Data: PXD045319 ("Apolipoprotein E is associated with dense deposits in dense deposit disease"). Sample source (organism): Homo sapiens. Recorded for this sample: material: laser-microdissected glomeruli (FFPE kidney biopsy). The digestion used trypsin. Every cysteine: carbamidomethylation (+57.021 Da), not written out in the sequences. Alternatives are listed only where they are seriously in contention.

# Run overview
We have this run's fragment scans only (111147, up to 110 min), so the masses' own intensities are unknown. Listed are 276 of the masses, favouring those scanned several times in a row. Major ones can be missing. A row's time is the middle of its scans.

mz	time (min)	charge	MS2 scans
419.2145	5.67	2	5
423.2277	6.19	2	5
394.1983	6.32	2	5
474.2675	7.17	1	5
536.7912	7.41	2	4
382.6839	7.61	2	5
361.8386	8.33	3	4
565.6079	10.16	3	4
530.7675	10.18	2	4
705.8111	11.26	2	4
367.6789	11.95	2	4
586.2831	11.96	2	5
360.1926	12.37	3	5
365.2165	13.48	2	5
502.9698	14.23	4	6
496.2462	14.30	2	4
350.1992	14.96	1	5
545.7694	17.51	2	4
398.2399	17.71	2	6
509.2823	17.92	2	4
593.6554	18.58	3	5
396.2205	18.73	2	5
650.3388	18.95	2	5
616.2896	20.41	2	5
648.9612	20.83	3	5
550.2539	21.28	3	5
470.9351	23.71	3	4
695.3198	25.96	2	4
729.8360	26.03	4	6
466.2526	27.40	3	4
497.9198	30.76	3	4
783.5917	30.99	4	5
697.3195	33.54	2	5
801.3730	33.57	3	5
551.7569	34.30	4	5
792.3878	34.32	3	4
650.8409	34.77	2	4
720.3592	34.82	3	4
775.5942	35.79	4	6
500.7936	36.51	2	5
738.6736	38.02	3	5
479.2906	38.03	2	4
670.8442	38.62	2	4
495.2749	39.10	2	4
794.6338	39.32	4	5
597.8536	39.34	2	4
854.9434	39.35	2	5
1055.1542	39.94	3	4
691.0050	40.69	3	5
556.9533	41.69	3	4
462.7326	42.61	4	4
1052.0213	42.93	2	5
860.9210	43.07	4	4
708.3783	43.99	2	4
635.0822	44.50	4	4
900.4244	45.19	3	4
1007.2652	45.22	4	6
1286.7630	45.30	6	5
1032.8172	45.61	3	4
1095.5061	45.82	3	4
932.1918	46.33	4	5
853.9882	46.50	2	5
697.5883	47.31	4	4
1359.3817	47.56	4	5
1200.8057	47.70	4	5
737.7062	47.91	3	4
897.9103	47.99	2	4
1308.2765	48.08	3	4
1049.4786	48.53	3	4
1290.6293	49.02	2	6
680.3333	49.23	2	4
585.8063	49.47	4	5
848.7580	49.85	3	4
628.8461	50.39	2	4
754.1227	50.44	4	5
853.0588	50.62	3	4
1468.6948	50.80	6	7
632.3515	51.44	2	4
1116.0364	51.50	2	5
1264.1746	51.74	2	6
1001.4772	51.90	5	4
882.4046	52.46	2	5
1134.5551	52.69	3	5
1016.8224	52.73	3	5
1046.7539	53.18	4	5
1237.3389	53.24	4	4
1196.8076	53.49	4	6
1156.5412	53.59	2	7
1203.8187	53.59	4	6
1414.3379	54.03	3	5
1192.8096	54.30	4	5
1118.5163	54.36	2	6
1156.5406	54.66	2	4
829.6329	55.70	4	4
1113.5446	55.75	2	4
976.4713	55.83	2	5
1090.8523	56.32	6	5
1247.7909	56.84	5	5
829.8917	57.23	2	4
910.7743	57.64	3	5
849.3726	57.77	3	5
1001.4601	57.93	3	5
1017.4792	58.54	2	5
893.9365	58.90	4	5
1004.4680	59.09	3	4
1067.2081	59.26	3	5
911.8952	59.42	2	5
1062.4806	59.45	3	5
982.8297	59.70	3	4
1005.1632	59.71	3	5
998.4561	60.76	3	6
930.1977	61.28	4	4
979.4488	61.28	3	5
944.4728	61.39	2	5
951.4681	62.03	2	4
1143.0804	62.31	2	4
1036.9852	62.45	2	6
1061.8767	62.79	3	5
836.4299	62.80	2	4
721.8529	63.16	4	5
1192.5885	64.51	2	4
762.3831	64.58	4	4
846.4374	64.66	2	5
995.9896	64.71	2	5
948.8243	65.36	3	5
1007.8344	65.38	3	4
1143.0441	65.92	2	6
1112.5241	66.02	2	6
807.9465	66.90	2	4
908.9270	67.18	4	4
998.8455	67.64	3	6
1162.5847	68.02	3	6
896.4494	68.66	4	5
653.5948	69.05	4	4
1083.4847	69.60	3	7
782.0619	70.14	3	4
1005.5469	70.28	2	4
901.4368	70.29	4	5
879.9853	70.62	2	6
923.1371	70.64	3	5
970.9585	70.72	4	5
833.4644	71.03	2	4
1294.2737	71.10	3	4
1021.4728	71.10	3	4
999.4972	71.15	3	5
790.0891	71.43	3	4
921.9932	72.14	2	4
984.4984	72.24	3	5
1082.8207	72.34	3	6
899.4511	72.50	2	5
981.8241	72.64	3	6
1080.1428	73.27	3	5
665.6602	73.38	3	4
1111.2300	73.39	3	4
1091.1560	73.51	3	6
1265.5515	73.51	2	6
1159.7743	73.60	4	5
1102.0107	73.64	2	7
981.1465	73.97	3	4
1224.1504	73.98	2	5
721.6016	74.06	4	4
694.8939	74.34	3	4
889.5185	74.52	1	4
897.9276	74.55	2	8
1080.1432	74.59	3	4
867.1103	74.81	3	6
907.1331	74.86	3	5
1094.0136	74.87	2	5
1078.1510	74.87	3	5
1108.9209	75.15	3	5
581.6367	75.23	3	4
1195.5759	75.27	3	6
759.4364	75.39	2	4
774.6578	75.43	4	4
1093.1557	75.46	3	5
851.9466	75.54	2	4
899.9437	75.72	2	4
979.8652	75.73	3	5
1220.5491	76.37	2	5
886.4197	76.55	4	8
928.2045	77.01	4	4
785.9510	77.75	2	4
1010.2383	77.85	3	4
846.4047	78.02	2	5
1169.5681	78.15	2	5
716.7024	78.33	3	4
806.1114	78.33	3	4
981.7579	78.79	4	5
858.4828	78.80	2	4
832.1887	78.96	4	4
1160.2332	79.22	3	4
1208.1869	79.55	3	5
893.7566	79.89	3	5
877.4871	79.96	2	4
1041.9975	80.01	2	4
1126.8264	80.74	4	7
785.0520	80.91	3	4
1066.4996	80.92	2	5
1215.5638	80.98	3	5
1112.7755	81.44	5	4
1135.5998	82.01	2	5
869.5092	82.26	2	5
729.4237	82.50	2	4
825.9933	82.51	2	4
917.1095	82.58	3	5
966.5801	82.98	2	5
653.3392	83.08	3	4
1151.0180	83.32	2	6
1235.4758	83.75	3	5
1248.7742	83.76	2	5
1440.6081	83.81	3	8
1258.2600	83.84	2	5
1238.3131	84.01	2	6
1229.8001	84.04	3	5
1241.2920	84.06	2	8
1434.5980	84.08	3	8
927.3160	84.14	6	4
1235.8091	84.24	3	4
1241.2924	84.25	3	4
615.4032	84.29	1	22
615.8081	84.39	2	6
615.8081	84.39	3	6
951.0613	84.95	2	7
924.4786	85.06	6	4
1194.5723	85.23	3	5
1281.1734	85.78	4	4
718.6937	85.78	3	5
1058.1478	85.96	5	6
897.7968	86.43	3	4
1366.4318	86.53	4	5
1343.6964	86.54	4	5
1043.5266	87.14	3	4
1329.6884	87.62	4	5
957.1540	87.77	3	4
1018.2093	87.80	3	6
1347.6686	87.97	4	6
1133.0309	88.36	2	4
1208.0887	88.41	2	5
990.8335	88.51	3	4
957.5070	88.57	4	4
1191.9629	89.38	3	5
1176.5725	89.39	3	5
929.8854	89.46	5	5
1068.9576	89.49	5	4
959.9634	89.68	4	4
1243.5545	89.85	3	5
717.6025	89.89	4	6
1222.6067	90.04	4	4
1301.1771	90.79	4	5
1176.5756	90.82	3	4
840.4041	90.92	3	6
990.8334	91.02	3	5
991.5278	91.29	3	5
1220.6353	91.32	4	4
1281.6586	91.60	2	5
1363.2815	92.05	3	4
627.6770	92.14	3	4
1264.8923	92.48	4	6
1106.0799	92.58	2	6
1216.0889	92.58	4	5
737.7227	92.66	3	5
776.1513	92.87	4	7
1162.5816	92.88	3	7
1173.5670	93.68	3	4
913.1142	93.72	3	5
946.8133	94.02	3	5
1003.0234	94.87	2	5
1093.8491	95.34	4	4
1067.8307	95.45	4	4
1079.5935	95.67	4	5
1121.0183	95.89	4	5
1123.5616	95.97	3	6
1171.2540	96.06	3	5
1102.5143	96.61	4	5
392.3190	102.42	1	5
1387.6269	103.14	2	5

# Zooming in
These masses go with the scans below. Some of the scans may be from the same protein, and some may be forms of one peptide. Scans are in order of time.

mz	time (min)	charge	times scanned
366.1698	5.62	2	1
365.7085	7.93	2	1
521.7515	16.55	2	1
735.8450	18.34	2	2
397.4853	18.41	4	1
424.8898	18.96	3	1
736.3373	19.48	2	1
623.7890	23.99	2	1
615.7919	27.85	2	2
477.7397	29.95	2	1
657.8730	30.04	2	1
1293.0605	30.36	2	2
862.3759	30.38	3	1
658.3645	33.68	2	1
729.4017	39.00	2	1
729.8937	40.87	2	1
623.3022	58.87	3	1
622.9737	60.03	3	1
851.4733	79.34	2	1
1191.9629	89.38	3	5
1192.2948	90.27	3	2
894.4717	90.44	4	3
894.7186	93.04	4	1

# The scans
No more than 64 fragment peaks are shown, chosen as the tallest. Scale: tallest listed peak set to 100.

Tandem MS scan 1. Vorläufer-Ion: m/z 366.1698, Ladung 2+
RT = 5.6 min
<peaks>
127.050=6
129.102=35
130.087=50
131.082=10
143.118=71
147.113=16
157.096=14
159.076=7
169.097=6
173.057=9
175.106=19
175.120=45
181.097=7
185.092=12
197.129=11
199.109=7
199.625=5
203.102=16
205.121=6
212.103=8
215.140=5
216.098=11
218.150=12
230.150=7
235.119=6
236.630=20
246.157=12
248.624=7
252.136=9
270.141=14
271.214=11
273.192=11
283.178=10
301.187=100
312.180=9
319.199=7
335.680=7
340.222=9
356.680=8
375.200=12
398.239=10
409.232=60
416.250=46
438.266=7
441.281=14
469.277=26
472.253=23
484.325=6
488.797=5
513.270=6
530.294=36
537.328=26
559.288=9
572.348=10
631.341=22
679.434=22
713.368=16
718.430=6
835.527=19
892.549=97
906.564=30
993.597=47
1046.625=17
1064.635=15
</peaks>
Fragment annotation:
ion	m/z
b2	173.057
y1	175.120
y4++	236.630
y2	246.157
y3	375.200
y4	472.253
y5	559.288
Candidate sequences:
- GDSPEAR (confidence 0.70)
- DGSPEAR (confidence 0.05)
- something else (confidence 0.25)
Source protein: Vinculin (VCL, P18206), if the peptide is right

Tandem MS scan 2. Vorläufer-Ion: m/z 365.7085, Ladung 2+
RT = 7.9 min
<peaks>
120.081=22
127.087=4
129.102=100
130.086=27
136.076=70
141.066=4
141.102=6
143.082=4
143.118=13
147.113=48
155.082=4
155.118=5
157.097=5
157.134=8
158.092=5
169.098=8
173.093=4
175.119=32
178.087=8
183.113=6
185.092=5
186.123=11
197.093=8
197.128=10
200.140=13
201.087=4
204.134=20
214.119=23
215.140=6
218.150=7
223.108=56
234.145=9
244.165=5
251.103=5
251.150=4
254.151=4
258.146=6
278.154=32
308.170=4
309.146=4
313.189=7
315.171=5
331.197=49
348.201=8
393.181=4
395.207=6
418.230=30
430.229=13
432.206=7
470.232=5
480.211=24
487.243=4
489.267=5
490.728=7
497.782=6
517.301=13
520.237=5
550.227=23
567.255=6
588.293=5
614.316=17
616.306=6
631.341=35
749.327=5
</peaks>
Fragment annotation:
ion	m/z
y1-H2O	129.102
y1-NH3	130.086
y1	147.113
a2	186.123
b2-NH3	197.093
b2	214.119
y2	234.145
b3	313.189
y3	331.197
y4	418.230
y5	517.301
y6-NH3	614.316
y6	631.341
Candidate sequences:
- VNVSPSK (confidence 0.99)
Source protein: HLA class II histocompatibility antigen, DP beta 1 chain (HLA-DPB1, P04440)

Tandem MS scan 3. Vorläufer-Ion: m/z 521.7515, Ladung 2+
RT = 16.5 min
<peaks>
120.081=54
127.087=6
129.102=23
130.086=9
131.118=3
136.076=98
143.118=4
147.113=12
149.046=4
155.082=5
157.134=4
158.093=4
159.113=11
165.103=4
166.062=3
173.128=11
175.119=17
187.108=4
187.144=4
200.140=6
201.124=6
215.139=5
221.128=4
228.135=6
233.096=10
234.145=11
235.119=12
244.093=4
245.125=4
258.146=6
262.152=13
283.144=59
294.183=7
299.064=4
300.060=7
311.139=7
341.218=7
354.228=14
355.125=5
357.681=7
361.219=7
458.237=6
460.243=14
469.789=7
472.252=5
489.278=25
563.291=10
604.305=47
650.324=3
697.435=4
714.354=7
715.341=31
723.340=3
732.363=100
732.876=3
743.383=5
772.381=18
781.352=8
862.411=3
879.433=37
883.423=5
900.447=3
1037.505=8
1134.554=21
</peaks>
Fragment annotation:
ion	m/z
imm(F)	120.081
imm(Y)	136.076
y1-NH3	158.093
y1	175.119
internal-QV-CO	200.140
internal-QV	228.135
internal-QD	244.093
y2-NH3	245.125
y2	262.152
a2	283.144
b2	311.139
y6-H2O++	357.681
y3	361.219
y4-NH3	472.252
y4	489.278
y5	604.305
y6-H2O	714.354
y6-NH3	715.341
y6	732.363
b6	781.352
y7-NH3	862.411
y7	879.433
Candidate sequences:
- YFQDQVSR (confidence 0.99)
Source protein: Apolipoprotein L2 (APOL2, Q9BQE5)
Probable second peptide in the scan: VSLEPHQGPGTPESK (3+), giving y1 147.113, b2 187.108, y2 234.145, y4 460.243, y8 772.381, y9 900.447, y10 1037.505, y11 1134.554

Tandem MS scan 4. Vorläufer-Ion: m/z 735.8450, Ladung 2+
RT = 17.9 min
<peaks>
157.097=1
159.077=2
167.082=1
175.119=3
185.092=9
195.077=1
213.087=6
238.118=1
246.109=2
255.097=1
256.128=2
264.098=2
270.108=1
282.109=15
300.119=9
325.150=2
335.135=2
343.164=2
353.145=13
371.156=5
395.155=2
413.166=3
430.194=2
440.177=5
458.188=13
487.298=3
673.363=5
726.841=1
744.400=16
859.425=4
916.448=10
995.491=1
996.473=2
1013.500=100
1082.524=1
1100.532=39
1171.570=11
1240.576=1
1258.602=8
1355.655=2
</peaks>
Fragment annotation:
ion	m/z
internal-SA	159.077
y1	175.119
a2	185.092
b2-H2O	195.077
b2	213.087
internal-PSA-H2O	238.118
internal-SAS	246.109
internal-PSA	256.128
internal-PGD	270.108
b3-H2O	282.109
b3	300.119
a4	343.164
b4-H2O	353.145
b4	371.156
a5	430.194
b5-H2O	440.177
b5	458.188
y4	487.298
y6	673.363
p-H2O++	726.841
y7	744.400
y8	859.425
y9	916.448
y10-H2O	995.491
y10-NH3	996.473
y10	1013.500
y11-H2O	1082.524
y11	1100.532
y12	1171.570
y13	1258.602
y14	1355.655
Candidate sequences:
- DPSASPGDAGEQAIR (confidence 0.99)
Source protein: Vinculin (VCL, P18206)

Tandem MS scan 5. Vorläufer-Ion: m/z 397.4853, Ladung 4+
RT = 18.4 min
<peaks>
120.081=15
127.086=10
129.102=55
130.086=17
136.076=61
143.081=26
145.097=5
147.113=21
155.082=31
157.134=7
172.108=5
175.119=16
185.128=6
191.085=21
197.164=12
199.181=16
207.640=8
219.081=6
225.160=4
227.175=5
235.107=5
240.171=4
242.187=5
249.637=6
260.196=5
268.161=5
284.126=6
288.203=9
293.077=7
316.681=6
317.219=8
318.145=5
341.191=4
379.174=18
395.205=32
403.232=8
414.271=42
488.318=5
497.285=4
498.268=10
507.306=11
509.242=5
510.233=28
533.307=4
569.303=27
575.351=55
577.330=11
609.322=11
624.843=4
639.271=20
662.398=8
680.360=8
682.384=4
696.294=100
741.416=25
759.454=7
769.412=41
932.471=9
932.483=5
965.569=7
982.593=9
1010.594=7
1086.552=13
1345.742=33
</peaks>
Fragment annotation:
ion	m/z
y1-H2O	129.102
y1-NH3	130.086
imm(Y)	136.076
y1	147.113
y4++	207.640
b2-NH3	225.160
b2	242.187
y2	260.196
y3	317.219
internal-YPG	318.145
internal-PSR	341.191
y4	414.271
b9-NH3++	497.285
y5	577.330
y11++	624.843
b6-NH3	662.398
b7-NH3	759.454
a9	982.593
b9	1010.594
y12	1345.742
Candidate sequences:
- KLPSRPPPHYPGIK (confidence 0.99)
Source protein: Dysferlin (DYSF, O75923)

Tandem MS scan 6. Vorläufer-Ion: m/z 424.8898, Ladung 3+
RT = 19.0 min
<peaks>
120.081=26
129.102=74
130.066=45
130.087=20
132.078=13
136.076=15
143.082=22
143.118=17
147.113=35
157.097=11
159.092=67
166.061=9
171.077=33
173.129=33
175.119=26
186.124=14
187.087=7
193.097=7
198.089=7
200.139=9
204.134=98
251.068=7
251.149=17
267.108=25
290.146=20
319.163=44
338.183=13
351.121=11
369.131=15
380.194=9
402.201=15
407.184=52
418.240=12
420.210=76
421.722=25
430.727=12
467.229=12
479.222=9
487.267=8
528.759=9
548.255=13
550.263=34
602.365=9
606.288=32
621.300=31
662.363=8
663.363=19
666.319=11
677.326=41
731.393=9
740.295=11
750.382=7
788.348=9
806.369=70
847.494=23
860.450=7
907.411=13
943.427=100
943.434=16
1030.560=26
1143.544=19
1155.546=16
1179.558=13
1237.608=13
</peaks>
Fragment annotation:
ion	m/z
y1	175.119
y2	290.146
y3	418.240
y7-H2O++	421.722
y7++	430.727
y8++	487.267
y5	602.365
y6	731.393
y7	860.450
y9	1030.560
Candidate sequences:
- NQGIEEALKN(+0.98)R (confidence 0.90)
Source protein: Vinculin (VCL, P18206)

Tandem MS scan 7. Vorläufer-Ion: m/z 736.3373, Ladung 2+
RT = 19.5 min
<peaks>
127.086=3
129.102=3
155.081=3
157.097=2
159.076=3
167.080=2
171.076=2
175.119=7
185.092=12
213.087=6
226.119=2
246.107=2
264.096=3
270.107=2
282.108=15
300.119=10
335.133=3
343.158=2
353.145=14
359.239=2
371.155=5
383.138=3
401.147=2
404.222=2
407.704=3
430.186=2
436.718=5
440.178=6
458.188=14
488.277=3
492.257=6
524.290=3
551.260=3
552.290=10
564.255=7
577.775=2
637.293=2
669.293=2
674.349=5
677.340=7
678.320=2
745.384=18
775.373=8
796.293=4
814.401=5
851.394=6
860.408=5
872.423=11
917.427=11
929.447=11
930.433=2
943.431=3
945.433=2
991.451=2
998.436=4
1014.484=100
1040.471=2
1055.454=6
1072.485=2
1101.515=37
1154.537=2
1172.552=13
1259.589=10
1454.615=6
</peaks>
Against scan 4, this peptide measures about 0.98 Da heavier. Shared peaks include that scan's b2, b3, b4, b5 and y1. Moved by the same mass: scan 4's y4 to 488.277, y6 to 674.349, y7 to 745.384, y8 to 860.408, y9 to 917.427.
Fragment annotation:
ion	m/z
internal-PG-CO	127.086
internal-PG	155.081
internal-SA	159.076
y1	175.119
a2	185.092
b2	213.087
internal-SAS	246.107
internal-PGD	270.107
b3-H2O	282.108
b3	300.119
a4	343.158
b4-H2O	353.145
y3	359.239
b4	371.155
b5-H2O	440.178
b5	458.188
y4	488.277
y11++	551.260
y12-H2O++	577.775
y6	674.349
y7	745.384
y8	860.408
y9	917.427
y10	1014.484
y11	1101.515
y12-H2O	1154.537
y12	1172.552
y13	1259.589
Candidate sequences:
- DPSASPGDAGEQ(+0.98)AIR (confidence 0.98)
Source protein: Vinculin (VCL, P18206)

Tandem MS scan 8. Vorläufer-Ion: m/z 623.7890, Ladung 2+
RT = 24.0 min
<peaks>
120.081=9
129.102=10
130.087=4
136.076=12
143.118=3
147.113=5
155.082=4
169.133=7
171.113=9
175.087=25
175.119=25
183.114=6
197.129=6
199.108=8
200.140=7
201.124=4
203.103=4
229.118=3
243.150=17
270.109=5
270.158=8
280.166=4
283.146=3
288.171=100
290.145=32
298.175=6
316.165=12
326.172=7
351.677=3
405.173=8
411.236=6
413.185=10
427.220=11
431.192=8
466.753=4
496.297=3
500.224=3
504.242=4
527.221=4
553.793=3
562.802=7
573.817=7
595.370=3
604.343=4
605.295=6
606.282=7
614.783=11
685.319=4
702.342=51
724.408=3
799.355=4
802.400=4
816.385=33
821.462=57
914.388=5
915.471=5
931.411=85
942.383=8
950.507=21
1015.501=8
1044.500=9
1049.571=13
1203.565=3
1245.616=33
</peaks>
Fragment annotation:
ion	m/z
internal-PT-CO	171.113
a1	175.087
y1	175.119
internal-TV-H2O	183.114
internal-PT	199.108
internal-TV	201.124
internal-ID	229.118
internal-PTV-H2O	280.166
a2	288.171
y2	290.145
internal-PTV	298.175
b2	316.165
y6++	351.677
y3	405.173
b3-H2O	413.185
b3	431.192
y4	504.242
b4-H2O	527.221
y5	605.295
p-H2O++	614.783
y6-NH3	685.319
y6	702.342
y7-NH3	799.355
y7	816.385
y8-NH3	914.388
y8	931.411
y9	1044.500
Candidate sequences:
- W(+15.99)IDNPTVDDR (confidence 0.90)
Source protein: Vinculin (VCL, P18206)

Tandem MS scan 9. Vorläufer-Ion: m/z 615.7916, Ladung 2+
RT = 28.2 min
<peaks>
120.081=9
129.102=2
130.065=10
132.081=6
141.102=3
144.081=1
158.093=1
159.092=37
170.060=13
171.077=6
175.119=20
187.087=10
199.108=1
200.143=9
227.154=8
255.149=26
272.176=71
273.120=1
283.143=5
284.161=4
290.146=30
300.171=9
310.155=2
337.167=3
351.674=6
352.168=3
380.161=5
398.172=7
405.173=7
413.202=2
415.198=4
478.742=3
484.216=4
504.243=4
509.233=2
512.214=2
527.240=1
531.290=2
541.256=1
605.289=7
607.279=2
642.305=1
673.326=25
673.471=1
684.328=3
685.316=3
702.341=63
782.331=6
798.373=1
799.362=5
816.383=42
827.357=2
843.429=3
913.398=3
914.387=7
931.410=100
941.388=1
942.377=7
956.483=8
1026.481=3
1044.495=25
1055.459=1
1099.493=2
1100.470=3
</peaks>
Relative to scan 8, the neutral mass is about 15.99 Da lighter. Shared peaks include that scan's y3, y4, y5, y6, y6++, y7, y8 and y9. Moved by the same mass: that scan's b2 to 300.171, b3 to 415.198.
Fragment annotation:
ion	m/z
y1-NH3	158.093
imm(W)	159.092
y1	175.119
internal-PT	199.108
a2	272.176
y2-NH3	273.120
y2	290.146
b2	300.171
y6++	351.674
y3	405.173
internal-PTVD	413.202
b3	415.198
y4	504.243
b4-NH3	512.214
y5	605.289
p-NH3++	607.279
y6-H2O	684.328
y6-NH3	685.316
y6	702.341
y7-H2O	798.373
y7-NH3	799.362
y7	816.383
y8-H2O	913.398
y8-NH3	914.387
y8	931.410
y9-H2O	1026.481
y9	1044.495
Candidate sequences:
- WIDNPTVDDR (confidence 0.99)
Source protein: Vinculin (VCL, P18206)

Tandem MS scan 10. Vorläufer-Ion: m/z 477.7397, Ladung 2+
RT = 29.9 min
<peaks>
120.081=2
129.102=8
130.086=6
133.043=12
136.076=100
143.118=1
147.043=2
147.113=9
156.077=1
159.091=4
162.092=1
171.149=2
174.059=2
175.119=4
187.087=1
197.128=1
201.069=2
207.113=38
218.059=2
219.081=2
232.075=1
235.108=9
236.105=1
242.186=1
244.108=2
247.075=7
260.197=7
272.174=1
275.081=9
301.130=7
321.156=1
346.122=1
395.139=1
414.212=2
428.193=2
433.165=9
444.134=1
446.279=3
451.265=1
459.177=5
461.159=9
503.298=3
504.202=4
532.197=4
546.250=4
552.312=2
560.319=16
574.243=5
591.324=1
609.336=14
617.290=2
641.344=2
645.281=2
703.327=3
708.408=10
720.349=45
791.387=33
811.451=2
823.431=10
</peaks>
Fragment annotation:
ion	m/z
imm(Y)	136.076
y1	175.119
a2	219.081
b2	247.075
y2-NH3	321.156
y3	451.265
y4	552.312
y5-H2O	591.324
y5	609.336
b6	617.290
y6	708.408
y7	823.431
Candidate sequences:
- MDVGTIYR (confidence 0.99)
Source protein: Dysferlin (DYSF, O75923)
Probable second peptide in the scan: YACGGWLK (2+), giving y1 147.113, b2 235.108, y2 260.197, b3 395.139, y3 446.279, y4 503.298, y5 560.319, y6 720.349, y7 791.387

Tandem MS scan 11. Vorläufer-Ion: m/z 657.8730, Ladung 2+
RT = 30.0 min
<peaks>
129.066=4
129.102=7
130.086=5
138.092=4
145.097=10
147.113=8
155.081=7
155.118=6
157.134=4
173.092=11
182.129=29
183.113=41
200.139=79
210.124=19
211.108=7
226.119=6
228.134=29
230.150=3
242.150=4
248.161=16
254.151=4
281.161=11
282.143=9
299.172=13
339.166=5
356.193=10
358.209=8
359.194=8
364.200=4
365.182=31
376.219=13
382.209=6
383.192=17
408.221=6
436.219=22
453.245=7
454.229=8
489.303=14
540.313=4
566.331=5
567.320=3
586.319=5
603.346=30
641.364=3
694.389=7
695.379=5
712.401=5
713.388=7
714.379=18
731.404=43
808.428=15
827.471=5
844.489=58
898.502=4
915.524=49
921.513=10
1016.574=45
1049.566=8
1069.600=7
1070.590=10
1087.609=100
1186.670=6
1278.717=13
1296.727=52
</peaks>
Fragment annotation:
ion	m/z
y1-H2O	129.102
y1-NH3	130.086
internal-AT-CO	145.097
y1	147.113
internal-AT-H2O	155.081
internal-AT	173.092
a2	200.139
b2-H2O	210.124
b2-NH3	211.108
b2	228.134
y2-H2O	230.150
internal-LQ	242.150
y2	248.161
b3-H2O	281.161
b3-NH3	282.143
b3	299.172
internal-LQN	356.193
y3-H2O	358.209
y3-NH3	359.194
y3	376.219
b4-H2O	382.209
b4-NH3	383.192
b5-H2O	453.245
b5-NH3	454.229
y4	489.303
b6-H2O	566.331
b6-NH3	567.320
y5-NH3	586.319
y5	603.346
b7-H2O	694.389
b7-NH3	695.379
b7	712.401
y6-H2O	713.388
y6-NH3	714.379
y6	731.404
b8-H2O	808.428
y7-NH3	827.471
y7	844.489
y8-NH3	898.502
y8	915.524
b9-H2O	921.513
y9	1016.574
b10-H2O	1049.566
y10-H2O	1069.600
y10-NH3	1070.590
y10	1087.609
y11	1186.670
Candidate sequences:
- QVATALQNLQTK (confidence 0.99)
Source protein: Vinculin (VCL, P18206)

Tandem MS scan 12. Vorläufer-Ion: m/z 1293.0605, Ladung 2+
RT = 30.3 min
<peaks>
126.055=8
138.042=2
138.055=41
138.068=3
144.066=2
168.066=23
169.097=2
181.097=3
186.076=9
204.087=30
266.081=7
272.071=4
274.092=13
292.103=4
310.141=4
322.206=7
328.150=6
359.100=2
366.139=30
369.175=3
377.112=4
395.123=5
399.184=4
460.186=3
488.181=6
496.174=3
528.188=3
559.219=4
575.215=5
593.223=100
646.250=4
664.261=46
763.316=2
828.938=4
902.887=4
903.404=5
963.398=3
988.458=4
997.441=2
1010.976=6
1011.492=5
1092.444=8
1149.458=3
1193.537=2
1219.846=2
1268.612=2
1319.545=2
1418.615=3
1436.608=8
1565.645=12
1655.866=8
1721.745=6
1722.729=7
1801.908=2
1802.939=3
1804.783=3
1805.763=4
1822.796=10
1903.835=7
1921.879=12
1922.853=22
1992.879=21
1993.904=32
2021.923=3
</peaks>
Fragment annotation:
ion	m/z
internal-AP	169.097
y2	266.081
a3	310.141
internal-PTE	328.150
y3-H2O	377.112
y3	395.123
internal-PTEC	488.181
y4	496.174
y5-H2O	575.215
y5	593.223
y6-H2O	646.250
y6	664.261
b16-H2O++	902.887
b8	963.398
b9	1092.444
b10	1149.458
b12-H2O	1319.545
b13-H2O	1418.615
b13	1436.608
b14	1565.645
b15	1721.745
b16-H2O	1804.783
b16-NH3	1805.763
b16	1822.796
b17-H2O	1903.835
b17	1921.879
b18	1992.879
Candidate sequences:
- SYSCQVTHEGSTVEK(+27.99)TVAPTECS (confidence 0.90)
Source protein: Immunoglobulin lambda constant 2 (IGLC2, P0DOY2) (or a close relative)

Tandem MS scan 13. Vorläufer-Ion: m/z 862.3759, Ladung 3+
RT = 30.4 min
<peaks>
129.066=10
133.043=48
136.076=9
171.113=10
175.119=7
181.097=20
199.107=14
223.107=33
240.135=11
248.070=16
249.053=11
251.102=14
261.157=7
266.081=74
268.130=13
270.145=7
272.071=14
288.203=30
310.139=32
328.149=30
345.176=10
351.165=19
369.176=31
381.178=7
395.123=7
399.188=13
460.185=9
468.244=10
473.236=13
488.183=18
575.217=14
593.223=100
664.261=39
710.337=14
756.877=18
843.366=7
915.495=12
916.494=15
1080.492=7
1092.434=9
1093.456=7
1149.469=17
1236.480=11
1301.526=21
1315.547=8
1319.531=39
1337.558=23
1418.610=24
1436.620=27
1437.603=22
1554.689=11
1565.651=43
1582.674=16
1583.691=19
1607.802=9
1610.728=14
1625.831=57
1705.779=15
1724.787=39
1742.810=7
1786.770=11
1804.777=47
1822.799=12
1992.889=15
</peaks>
Same neutral mass as scan 12, in a different charge state and at about the same time. Shared peaks include scan 12's b13, b14, b16, b18, y2, y3, y5 and y6.
Fragment annotation:
ion	m/z
imm(C(cam))	133.043
imm(Y)	136.076
internal-VA	171.113
internal-PT-H2O	181.097
internal-PT	199.107
a2	223.107
y2-H2O	248.070
b2	251.102
y2	266.081
internal-APT	270.145
a3	310.139
internal-PTE	328.149
internal-GSTV	345.176
y3	395.123
internal-APTE	399.188
internal-PTEC	488.183
y5-H2O	575.217
y5	593.223
y6	664.261
b9	1092.434
b10	1149.469
b11	1236.480
b12-H2O	1319.531
b12	1337.558
b13-H2O	1418.610
b13	1436.620
b14	1565.651
b16-H2O	1804.777
b16	1822.799
b18	1992.889
Candidate sequences:
- SYSCQVTHEGSTVEK(+27.99)TVAPTECS (confidence 0.90)
Source protein: Immunoglobulin lambda constant 2 (IGLC2, P0DOY2) (or a close relative)

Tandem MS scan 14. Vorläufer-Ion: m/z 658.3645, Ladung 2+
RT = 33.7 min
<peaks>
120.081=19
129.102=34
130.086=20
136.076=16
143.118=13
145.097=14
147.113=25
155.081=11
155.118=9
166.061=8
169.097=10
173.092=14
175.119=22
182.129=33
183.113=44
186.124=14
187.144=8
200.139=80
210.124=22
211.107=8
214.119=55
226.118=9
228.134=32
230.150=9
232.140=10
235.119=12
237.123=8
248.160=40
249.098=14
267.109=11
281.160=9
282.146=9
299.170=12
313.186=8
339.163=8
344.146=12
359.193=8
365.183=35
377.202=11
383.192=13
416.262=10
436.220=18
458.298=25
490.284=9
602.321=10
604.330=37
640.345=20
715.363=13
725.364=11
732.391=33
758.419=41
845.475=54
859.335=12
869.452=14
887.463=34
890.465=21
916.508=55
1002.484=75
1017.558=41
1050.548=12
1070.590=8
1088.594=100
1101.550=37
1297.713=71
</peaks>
Against scan 11, the neutral mass is about 0.98 Da heavier. Shared peaks include scan 11's b2, b3, y1 and y2. Moved by the same mass: scan 11's y3 to 377.202, y4 to 490.284, y5 to 604.330, y6 to 732.391, y7 to 845.475.
Fragment annotation:
ion	m/z
y1-H2O	129.102
y1-NH3	130.086
internal-AT-CO	145.097
y1	147.113
internal-AT-H2O	155.081
internal-AT	173.092
a2	200.139
b2-H2O	210.124
b2-NH3	211.107
b2	228.134
y2-H2O	230.150
y2	248.160
b3-H2O	281.160
b3-NH3	282.146
b3	299.170
internal-ALQ	313.186
y3-H2O	359.193
y3	377.202
b4-NH3	383.192
y4	490.284
y5	604.330
y6-NH3	715.363
y6	732.391
y7	845.475
y8	916.508
y9	1017.558
b10-H2O	1050.548
y10-H2O	1070.590
y10	1088.594
Candidate sequences:
- QVATALQNLQ(+0.98)TK (confidence 0.99)
Source protein: Vinculin (VCL, P18206)

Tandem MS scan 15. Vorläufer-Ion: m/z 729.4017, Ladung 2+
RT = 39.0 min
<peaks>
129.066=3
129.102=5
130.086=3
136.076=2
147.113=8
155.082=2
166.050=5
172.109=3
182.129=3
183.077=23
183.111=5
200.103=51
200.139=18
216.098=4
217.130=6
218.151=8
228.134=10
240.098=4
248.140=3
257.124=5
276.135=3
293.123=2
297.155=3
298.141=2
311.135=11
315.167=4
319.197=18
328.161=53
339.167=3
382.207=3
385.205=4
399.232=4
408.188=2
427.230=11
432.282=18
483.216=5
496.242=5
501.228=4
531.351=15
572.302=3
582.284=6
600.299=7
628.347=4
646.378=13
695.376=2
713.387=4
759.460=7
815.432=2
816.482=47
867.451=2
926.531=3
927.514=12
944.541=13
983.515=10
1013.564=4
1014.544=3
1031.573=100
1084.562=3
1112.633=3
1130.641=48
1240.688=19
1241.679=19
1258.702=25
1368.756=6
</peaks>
Fragment annotation:
ion	m/z
y1-H2O	129.102
y1-NH3	130.086
y1	147.113
a2	172.109
b2-NH3	183.077
b2	200.103
y2-H2O	200.139
internal-SQ	216.098
y2	218.151
internal-QV	228.134
internal-QQ	257.124
internal-QVS-H2O	297.155
b3-NH3	311.135
internal-QVS	315.167
y3	319.197
b3	328.161
internal-GLDV	385.205
a4	399.232
b4	427.230
y4	432.282
y5	531.351
y6	646.378
y7	759.460
y8	816.482
y9-H2O	926.531
y9-NH3	927.514
y9	944.541
y10-H2O	1013.564
y10-NH3	1014.544
y10	1031.573
y11-H2O	1112.633
y11	1130.641
y12-H2O	1240.688
y12-NH3	1241.679
y12	1258.702
y13-H2O	1368.756
Candidate sequences:
- AQQVSQGLDVLTAK (confidence 0.99)
Source protein: Vinculin (VCL, P18206)

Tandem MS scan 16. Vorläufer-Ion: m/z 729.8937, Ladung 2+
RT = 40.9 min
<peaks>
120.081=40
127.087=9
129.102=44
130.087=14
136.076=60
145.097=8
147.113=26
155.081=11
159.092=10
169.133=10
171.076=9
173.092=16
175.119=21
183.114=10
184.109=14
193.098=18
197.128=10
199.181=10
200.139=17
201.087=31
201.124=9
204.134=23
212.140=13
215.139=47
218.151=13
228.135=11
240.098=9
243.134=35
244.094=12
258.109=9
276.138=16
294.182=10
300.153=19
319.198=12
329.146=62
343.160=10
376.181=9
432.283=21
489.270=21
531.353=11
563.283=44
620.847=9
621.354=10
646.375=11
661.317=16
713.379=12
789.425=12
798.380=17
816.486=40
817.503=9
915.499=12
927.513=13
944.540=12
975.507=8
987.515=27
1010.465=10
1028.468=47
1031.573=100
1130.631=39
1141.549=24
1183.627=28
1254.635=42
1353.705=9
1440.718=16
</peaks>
Compared with scan 15, the neutral mass is about 0.98 Da heavier. Recurring here: scan 15's y3, y4, y5, y6, y8, y9, y10 and y11. Shifted by that mass: scan 15's b2 to 201.087, b3 to 329.146.
Fragment annotation:
ion	m/z
y1-H2O	129.102
y1-NH3	130.087
y1	147.113
a2	173.092
y2-H2O	200.139
b2	201.087
y2-NH3	201.124
y2	218.151
y3	319.198
b3	329.146
y4	432.283
y5	531.353
y12-H2O++	620.847
y12-H2O++ iso1	621.354
y6	646.375
y8	816.486
y9-NH3	927.513
y9	944.540
b10-NH3	1010.465
y10	1031.573
y11	1130.631
Candidate sequences:
- AQ(+0.98)QVSQGLDVLTAK (confidence 0.98)
Source protein: Vinculin (VCL, P18206)

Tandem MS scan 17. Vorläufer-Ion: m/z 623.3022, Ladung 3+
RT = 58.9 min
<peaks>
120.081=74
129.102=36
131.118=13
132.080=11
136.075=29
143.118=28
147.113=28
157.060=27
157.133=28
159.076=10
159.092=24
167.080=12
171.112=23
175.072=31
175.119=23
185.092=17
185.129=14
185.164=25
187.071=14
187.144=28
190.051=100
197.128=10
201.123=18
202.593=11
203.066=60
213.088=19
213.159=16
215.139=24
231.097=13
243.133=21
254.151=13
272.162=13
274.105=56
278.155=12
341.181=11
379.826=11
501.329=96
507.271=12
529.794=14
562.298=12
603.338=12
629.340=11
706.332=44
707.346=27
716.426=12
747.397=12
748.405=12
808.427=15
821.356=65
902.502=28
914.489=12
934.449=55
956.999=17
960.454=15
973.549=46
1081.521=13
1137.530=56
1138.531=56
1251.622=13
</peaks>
Fragment annotation:
ion	m/z
imm(F)	120.081
y1-H2O	129.102
imm(Y)	136.075
y1	147.113
a2	175.072
b2	203.066
internal-TLG-H2O	254.151
internal-TLG	272.162
b3	274.105
y2	278.155
y5	706.332
y6	821.356
b9	934.449
y8	1081.521
y9	1138.531
y10	1251.622
Candidate sequences:
- SDALETLGFLN(+0.98)HYQMK (confidence 0.98)
Source protein: Heterogeneous nuclear ribonucleoprotein L (HNRNPL, P14866)

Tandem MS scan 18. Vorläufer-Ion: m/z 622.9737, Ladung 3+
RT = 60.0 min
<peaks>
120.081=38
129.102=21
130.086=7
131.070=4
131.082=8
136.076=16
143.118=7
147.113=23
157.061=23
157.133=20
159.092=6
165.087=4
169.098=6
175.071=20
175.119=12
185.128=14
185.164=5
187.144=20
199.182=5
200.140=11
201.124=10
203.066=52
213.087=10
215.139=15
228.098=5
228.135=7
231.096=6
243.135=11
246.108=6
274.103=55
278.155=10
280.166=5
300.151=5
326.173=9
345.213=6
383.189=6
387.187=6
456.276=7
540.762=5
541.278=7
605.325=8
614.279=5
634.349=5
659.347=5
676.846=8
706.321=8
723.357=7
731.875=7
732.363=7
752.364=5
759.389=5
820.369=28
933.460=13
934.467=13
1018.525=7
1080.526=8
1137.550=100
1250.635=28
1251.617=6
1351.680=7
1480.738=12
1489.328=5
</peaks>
Relative to scan 17, the neutral mass is about 0.99 Da lighter. Recurring here: that scan's b2, b3, y1 and y2. Moved by the same mass: that scan's y6 to 820.369, y8 to 1080.526, y9 to 1137.550, y10 to 1250.635.
Fragment annotation:
ion	m/z
imm(F)	120.081
y1-H2O	129.102
y1-NH3	130.086
imm(Y)	136.076
y1	147.113
internal-AL-CO	157.133
a2	175.071
internal-AL	185.128
internal-TL-CO	187.144
internal-LN-CO	200.140
b2	203.066
internal-ET-H2O	213.087
internal-TL	215.139
internal-LN	228.135
internal-ET	231.096
internal-LE	243.135
a3	246.108
b3	274.103
y2	278.155
b4	387.187
y8++	540.762
y6	820.369
y7	933.460
y7 iso1	934.467
y8	1080.526
y9	1137.550
y10	1250.635
y11	1351.680
y12	1480.738
Candidate sequences:
- SDALETLGFLNHYQMK (confidence 0.99)
Source protein: Heterogeneous nuclear ribonucleoprotein L (HNRNPL, P14866)

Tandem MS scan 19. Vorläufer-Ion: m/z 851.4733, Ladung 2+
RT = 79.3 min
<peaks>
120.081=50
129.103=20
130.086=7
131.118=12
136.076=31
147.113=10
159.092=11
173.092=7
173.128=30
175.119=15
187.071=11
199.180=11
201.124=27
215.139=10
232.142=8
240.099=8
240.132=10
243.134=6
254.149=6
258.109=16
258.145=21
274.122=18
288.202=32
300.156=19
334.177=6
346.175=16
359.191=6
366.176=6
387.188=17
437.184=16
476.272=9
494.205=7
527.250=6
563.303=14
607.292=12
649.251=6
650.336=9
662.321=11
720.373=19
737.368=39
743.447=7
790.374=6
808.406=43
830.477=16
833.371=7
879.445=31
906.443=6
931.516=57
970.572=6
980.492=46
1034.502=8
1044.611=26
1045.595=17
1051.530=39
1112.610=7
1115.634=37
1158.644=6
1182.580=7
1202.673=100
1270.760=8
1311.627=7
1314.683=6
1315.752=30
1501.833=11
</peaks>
Fragment annotation:
ion	m/z
a2	173.128
y1	175.119
b2	201.124
b3-H2O	240.132
b3	258.145
y2	288.202
internal-LGE	300.156
a4	359.191
b4	387.188
y6	743.447
y7	830.477
y8	931.516
y9	1044.611
y10	1115.634
y11	1202.673
y12	1315.752
y14	1501.833
Candidate sequences:
- SLGEISALTSK(+27.99)LADLR (confidence 0.90)
Source protein: Vinculin (VCL, P18206)

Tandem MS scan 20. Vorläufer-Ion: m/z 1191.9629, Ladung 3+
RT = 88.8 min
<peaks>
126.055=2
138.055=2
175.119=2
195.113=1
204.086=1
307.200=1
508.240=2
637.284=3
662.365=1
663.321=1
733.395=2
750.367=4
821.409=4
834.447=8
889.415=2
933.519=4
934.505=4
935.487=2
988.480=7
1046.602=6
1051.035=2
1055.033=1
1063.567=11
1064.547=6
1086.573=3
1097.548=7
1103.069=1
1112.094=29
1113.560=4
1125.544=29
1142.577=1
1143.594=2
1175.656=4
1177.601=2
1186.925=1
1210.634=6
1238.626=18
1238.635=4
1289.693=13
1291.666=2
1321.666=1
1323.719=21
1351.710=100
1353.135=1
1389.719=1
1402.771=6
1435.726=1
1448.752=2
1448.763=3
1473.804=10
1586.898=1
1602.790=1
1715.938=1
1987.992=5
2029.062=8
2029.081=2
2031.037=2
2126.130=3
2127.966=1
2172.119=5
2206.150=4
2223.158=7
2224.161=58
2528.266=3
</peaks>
Fragment annotation:
ion	m/z
y1	175.119
internal-PP	195.113
internal-PPPSE	508.240
internal-PPPSEE	637.284
b6	663.321
y6	733.395
y7	834.447
b8	889.415
y8	933.519
b9	988.480
y9	1046.602
b19++	1051.035
y19-NH3++	1055.033
y19++	1063.567
b20++	1086.573
a10	1097.548
y20-H2O++	1103.069
y20++	1112.094
b10	1125.544
y10	1175.656
a11	1210.634
b11	1238.626
y11	1289.693
a12	1323.719
b12	1351.710
y12	1402.771
b13	1448.763
y13	1473.804
y14	1586.898
y15	1715.938
b18	1987.992
y18	2029.062
y19	2126.130
b20	2172.119
y20-NH3	2206.150
y20	2223.158
b23	2528.266
Candidate sequences:
- SGNTFRPEVHLLPPPSEELALNELVTLTCLAR (confidence 0.99)
Source protein: Immunoglobulin heavy constant alpha 1 (IGHA1, P01876) (or a close relative)

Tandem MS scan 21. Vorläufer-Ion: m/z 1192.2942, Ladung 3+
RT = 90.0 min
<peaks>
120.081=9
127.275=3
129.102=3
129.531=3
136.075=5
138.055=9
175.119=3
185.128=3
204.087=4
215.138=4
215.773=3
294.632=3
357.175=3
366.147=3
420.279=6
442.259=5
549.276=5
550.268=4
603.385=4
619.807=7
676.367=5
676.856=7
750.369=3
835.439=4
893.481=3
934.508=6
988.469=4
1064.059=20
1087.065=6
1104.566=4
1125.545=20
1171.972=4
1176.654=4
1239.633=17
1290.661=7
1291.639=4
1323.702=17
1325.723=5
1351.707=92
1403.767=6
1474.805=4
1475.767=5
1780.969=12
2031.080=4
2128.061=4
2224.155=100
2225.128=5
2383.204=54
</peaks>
Fragment annotation: no ion series assigned
Candidate sequences: not identified

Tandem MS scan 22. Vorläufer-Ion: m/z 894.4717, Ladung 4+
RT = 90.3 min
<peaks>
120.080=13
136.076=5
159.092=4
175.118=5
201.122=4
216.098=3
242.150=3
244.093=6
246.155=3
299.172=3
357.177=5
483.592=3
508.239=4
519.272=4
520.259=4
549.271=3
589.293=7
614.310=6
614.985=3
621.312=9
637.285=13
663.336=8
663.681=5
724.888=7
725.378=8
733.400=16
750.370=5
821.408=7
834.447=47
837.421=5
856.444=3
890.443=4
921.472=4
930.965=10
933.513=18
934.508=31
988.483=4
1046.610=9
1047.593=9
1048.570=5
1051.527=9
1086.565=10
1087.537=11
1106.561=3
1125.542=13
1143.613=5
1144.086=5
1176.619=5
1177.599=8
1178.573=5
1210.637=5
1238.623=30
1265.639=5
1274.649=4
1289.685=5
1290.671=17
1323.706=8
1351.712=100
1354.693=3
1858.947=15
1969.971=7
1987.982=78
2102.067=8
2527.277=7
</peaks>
Fragment annotation:
ion	m/z
imm(F)	120.080
y1	175.118
internal-VT	201.122
internal-NT	216.098
y2	246.155
b13+++	483.592
internal-PPPSE	508.239
y4	519.272
internal-PPPSEE	637.285
b18+++	663.336
b13++	724.888
y6	733.400
y7	834.447
b16-H2O++	856.444
b17-NH3++	921.472
y8	933.513
b9	988.483
y9	1046.610
b20++	1086.565
b10	1125.542
a11	1210.637
b11	1238.623
y11	1290.671
a12	1323.706
b12	1351.712
b17	1858.947
b18-H2O	1969.971
b18	1987.982
Candidate sequences:
- SGNTFRPEVHLLPPPSEELALN(+0.98)ELVTLTCLAR (confidence 0.40)
- something else (confidence 0.60)
Source protein: Immunoglobulin heavy constant alpha 1 (IGHA1, P01876) (or a close relative), if the peptide is right

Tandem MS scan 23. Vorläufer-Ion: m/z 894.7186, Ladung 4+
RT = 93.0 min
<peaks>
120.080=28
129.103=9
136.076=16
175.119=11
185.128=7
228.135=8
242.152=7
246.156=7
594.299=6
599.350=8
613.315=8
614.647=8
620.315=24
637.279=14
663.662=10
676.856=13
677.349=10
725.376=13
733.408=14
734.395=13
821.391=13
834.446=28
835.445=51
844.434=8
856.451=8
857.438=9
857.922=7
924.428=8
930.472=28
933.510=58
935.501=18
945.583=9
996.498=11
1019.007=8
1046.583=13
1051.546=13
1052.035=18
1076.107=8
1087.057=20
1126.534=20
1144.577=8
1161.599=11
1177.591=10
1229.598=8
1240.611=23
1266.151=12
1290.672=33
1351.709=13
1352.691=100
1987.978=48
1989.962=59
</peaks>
Relative to scan 20, this peptide measures about 1.98 Da heavier. Recurring here: that scan's y1, y6, y7, y8 and y9.
Fragment annotation:
ion	m/z
imm(F)	120.080
y1	175.119
internal-LA	185.128
y2	246.156
y5	620.315
internal-PPPSEE	637.279
b18+++	663.662
b12++	676.856
b13++	725.376
y6	733.408
y7	834.446
b16-NH3++	857.438
b17++	930.472
y8	933.510
y9	1046.583
b19++	1051.546
b20++	1087.057
b10	1126.534
y11	1290.672
b12	1352.691
Candidate sequences:
- SGN(+0.98)TFRPEVHLLPPPSEELALN(+0.98)ELVTLTCLAR (confidence 0.75)
- something else (confidence 0.25)
Source protein: Immunoglobulin heavy constant alpha 1 (IGHA1, P01876) (or a close relative), if the peptide is right

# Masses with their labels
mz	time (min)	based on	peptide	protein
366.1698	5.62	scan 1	GDSPEAR (uncertain)	VCL, if the peptide is right
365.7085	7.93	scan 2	VNVSPSK	HLA-DPB1
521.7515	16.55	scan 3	YFQDQVSR	APOL2
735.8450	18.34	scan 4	DPSASPGDAGEQAIR	VCL
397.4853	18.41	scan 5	KLPSRPPPHYPGIK	DYSF
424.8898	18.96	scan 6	NQGIEEALKN(+0.98)R	VCL
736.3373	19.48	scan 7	DPSASPGDAGEQ(+0.98)AIR	VCL
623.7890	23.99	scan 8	W(+15.99)IDNPTVDDR	VCL
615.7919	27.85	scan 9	WIDNPTVDDR	VCL
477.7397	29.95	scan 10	MDVGTIYR	DYSF
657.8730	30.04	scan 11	QVATALQNLQTK	VCL
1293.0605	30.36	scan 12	SYSCQVTHEGSTVEK(+27.99)TVAPTECS	IGLC2 (or a close relative)
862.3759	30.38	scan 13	SYSCQVTHEGSTVEK(+27.99)TVAPTECS	IGLC2 (or a close relative)
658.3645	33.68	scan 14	QVATALQNLQ(+0.98)TK	VCL
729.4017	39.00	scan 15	AQQVSQGLDVLTAK	VCL
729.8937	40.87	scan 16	AQ(+0.98)QVSQGLDVLTAK	VCL
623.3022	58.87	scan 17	SDALETLGFLN(+0.98)HYQMK	HNRNPL
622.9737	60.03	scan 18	SDALETLGFLNHYQMK	HNRNPL
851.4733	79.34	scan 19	SLGEISALTSK(+27.99)LADLR	VCL
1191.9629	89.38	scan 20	SGNTFRPEVHLLPPPSEELALNELVTLTCLAR	IGHA1 (or a close relative)
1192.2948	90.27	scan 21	unassigned	-
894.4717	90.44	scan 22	SGNTFRPEVHLLPPPSEELALN(+0.98)ELVTLTCLAR (only a guess)	IGHA1 (or a close relative), if the peptide is right
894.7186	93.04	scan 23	SGN(+0.98)TFRPEVHLLPPPSEELALN(+0.98)ELVTLTCLAR (uncertain)	IGHA1 (or a close relative), if the peptide is right

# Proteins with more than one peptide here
- Scans 4, 6, 7, 8, 9, 11, 14, 15, 16 and 19: 6 peptides of Vinculin (VCL, P18206). These scans cover residues 220-230, 286-300, 353-366, 434-449, 465-476 and 503-512 of its 1134 residues. Scan 1 may belong here too.
- Scans 5 and 10: 2 peptides of Dysferlin (DYSF, O75923). These scans cover residues 188-201 and 303-310 of its 2080 residues.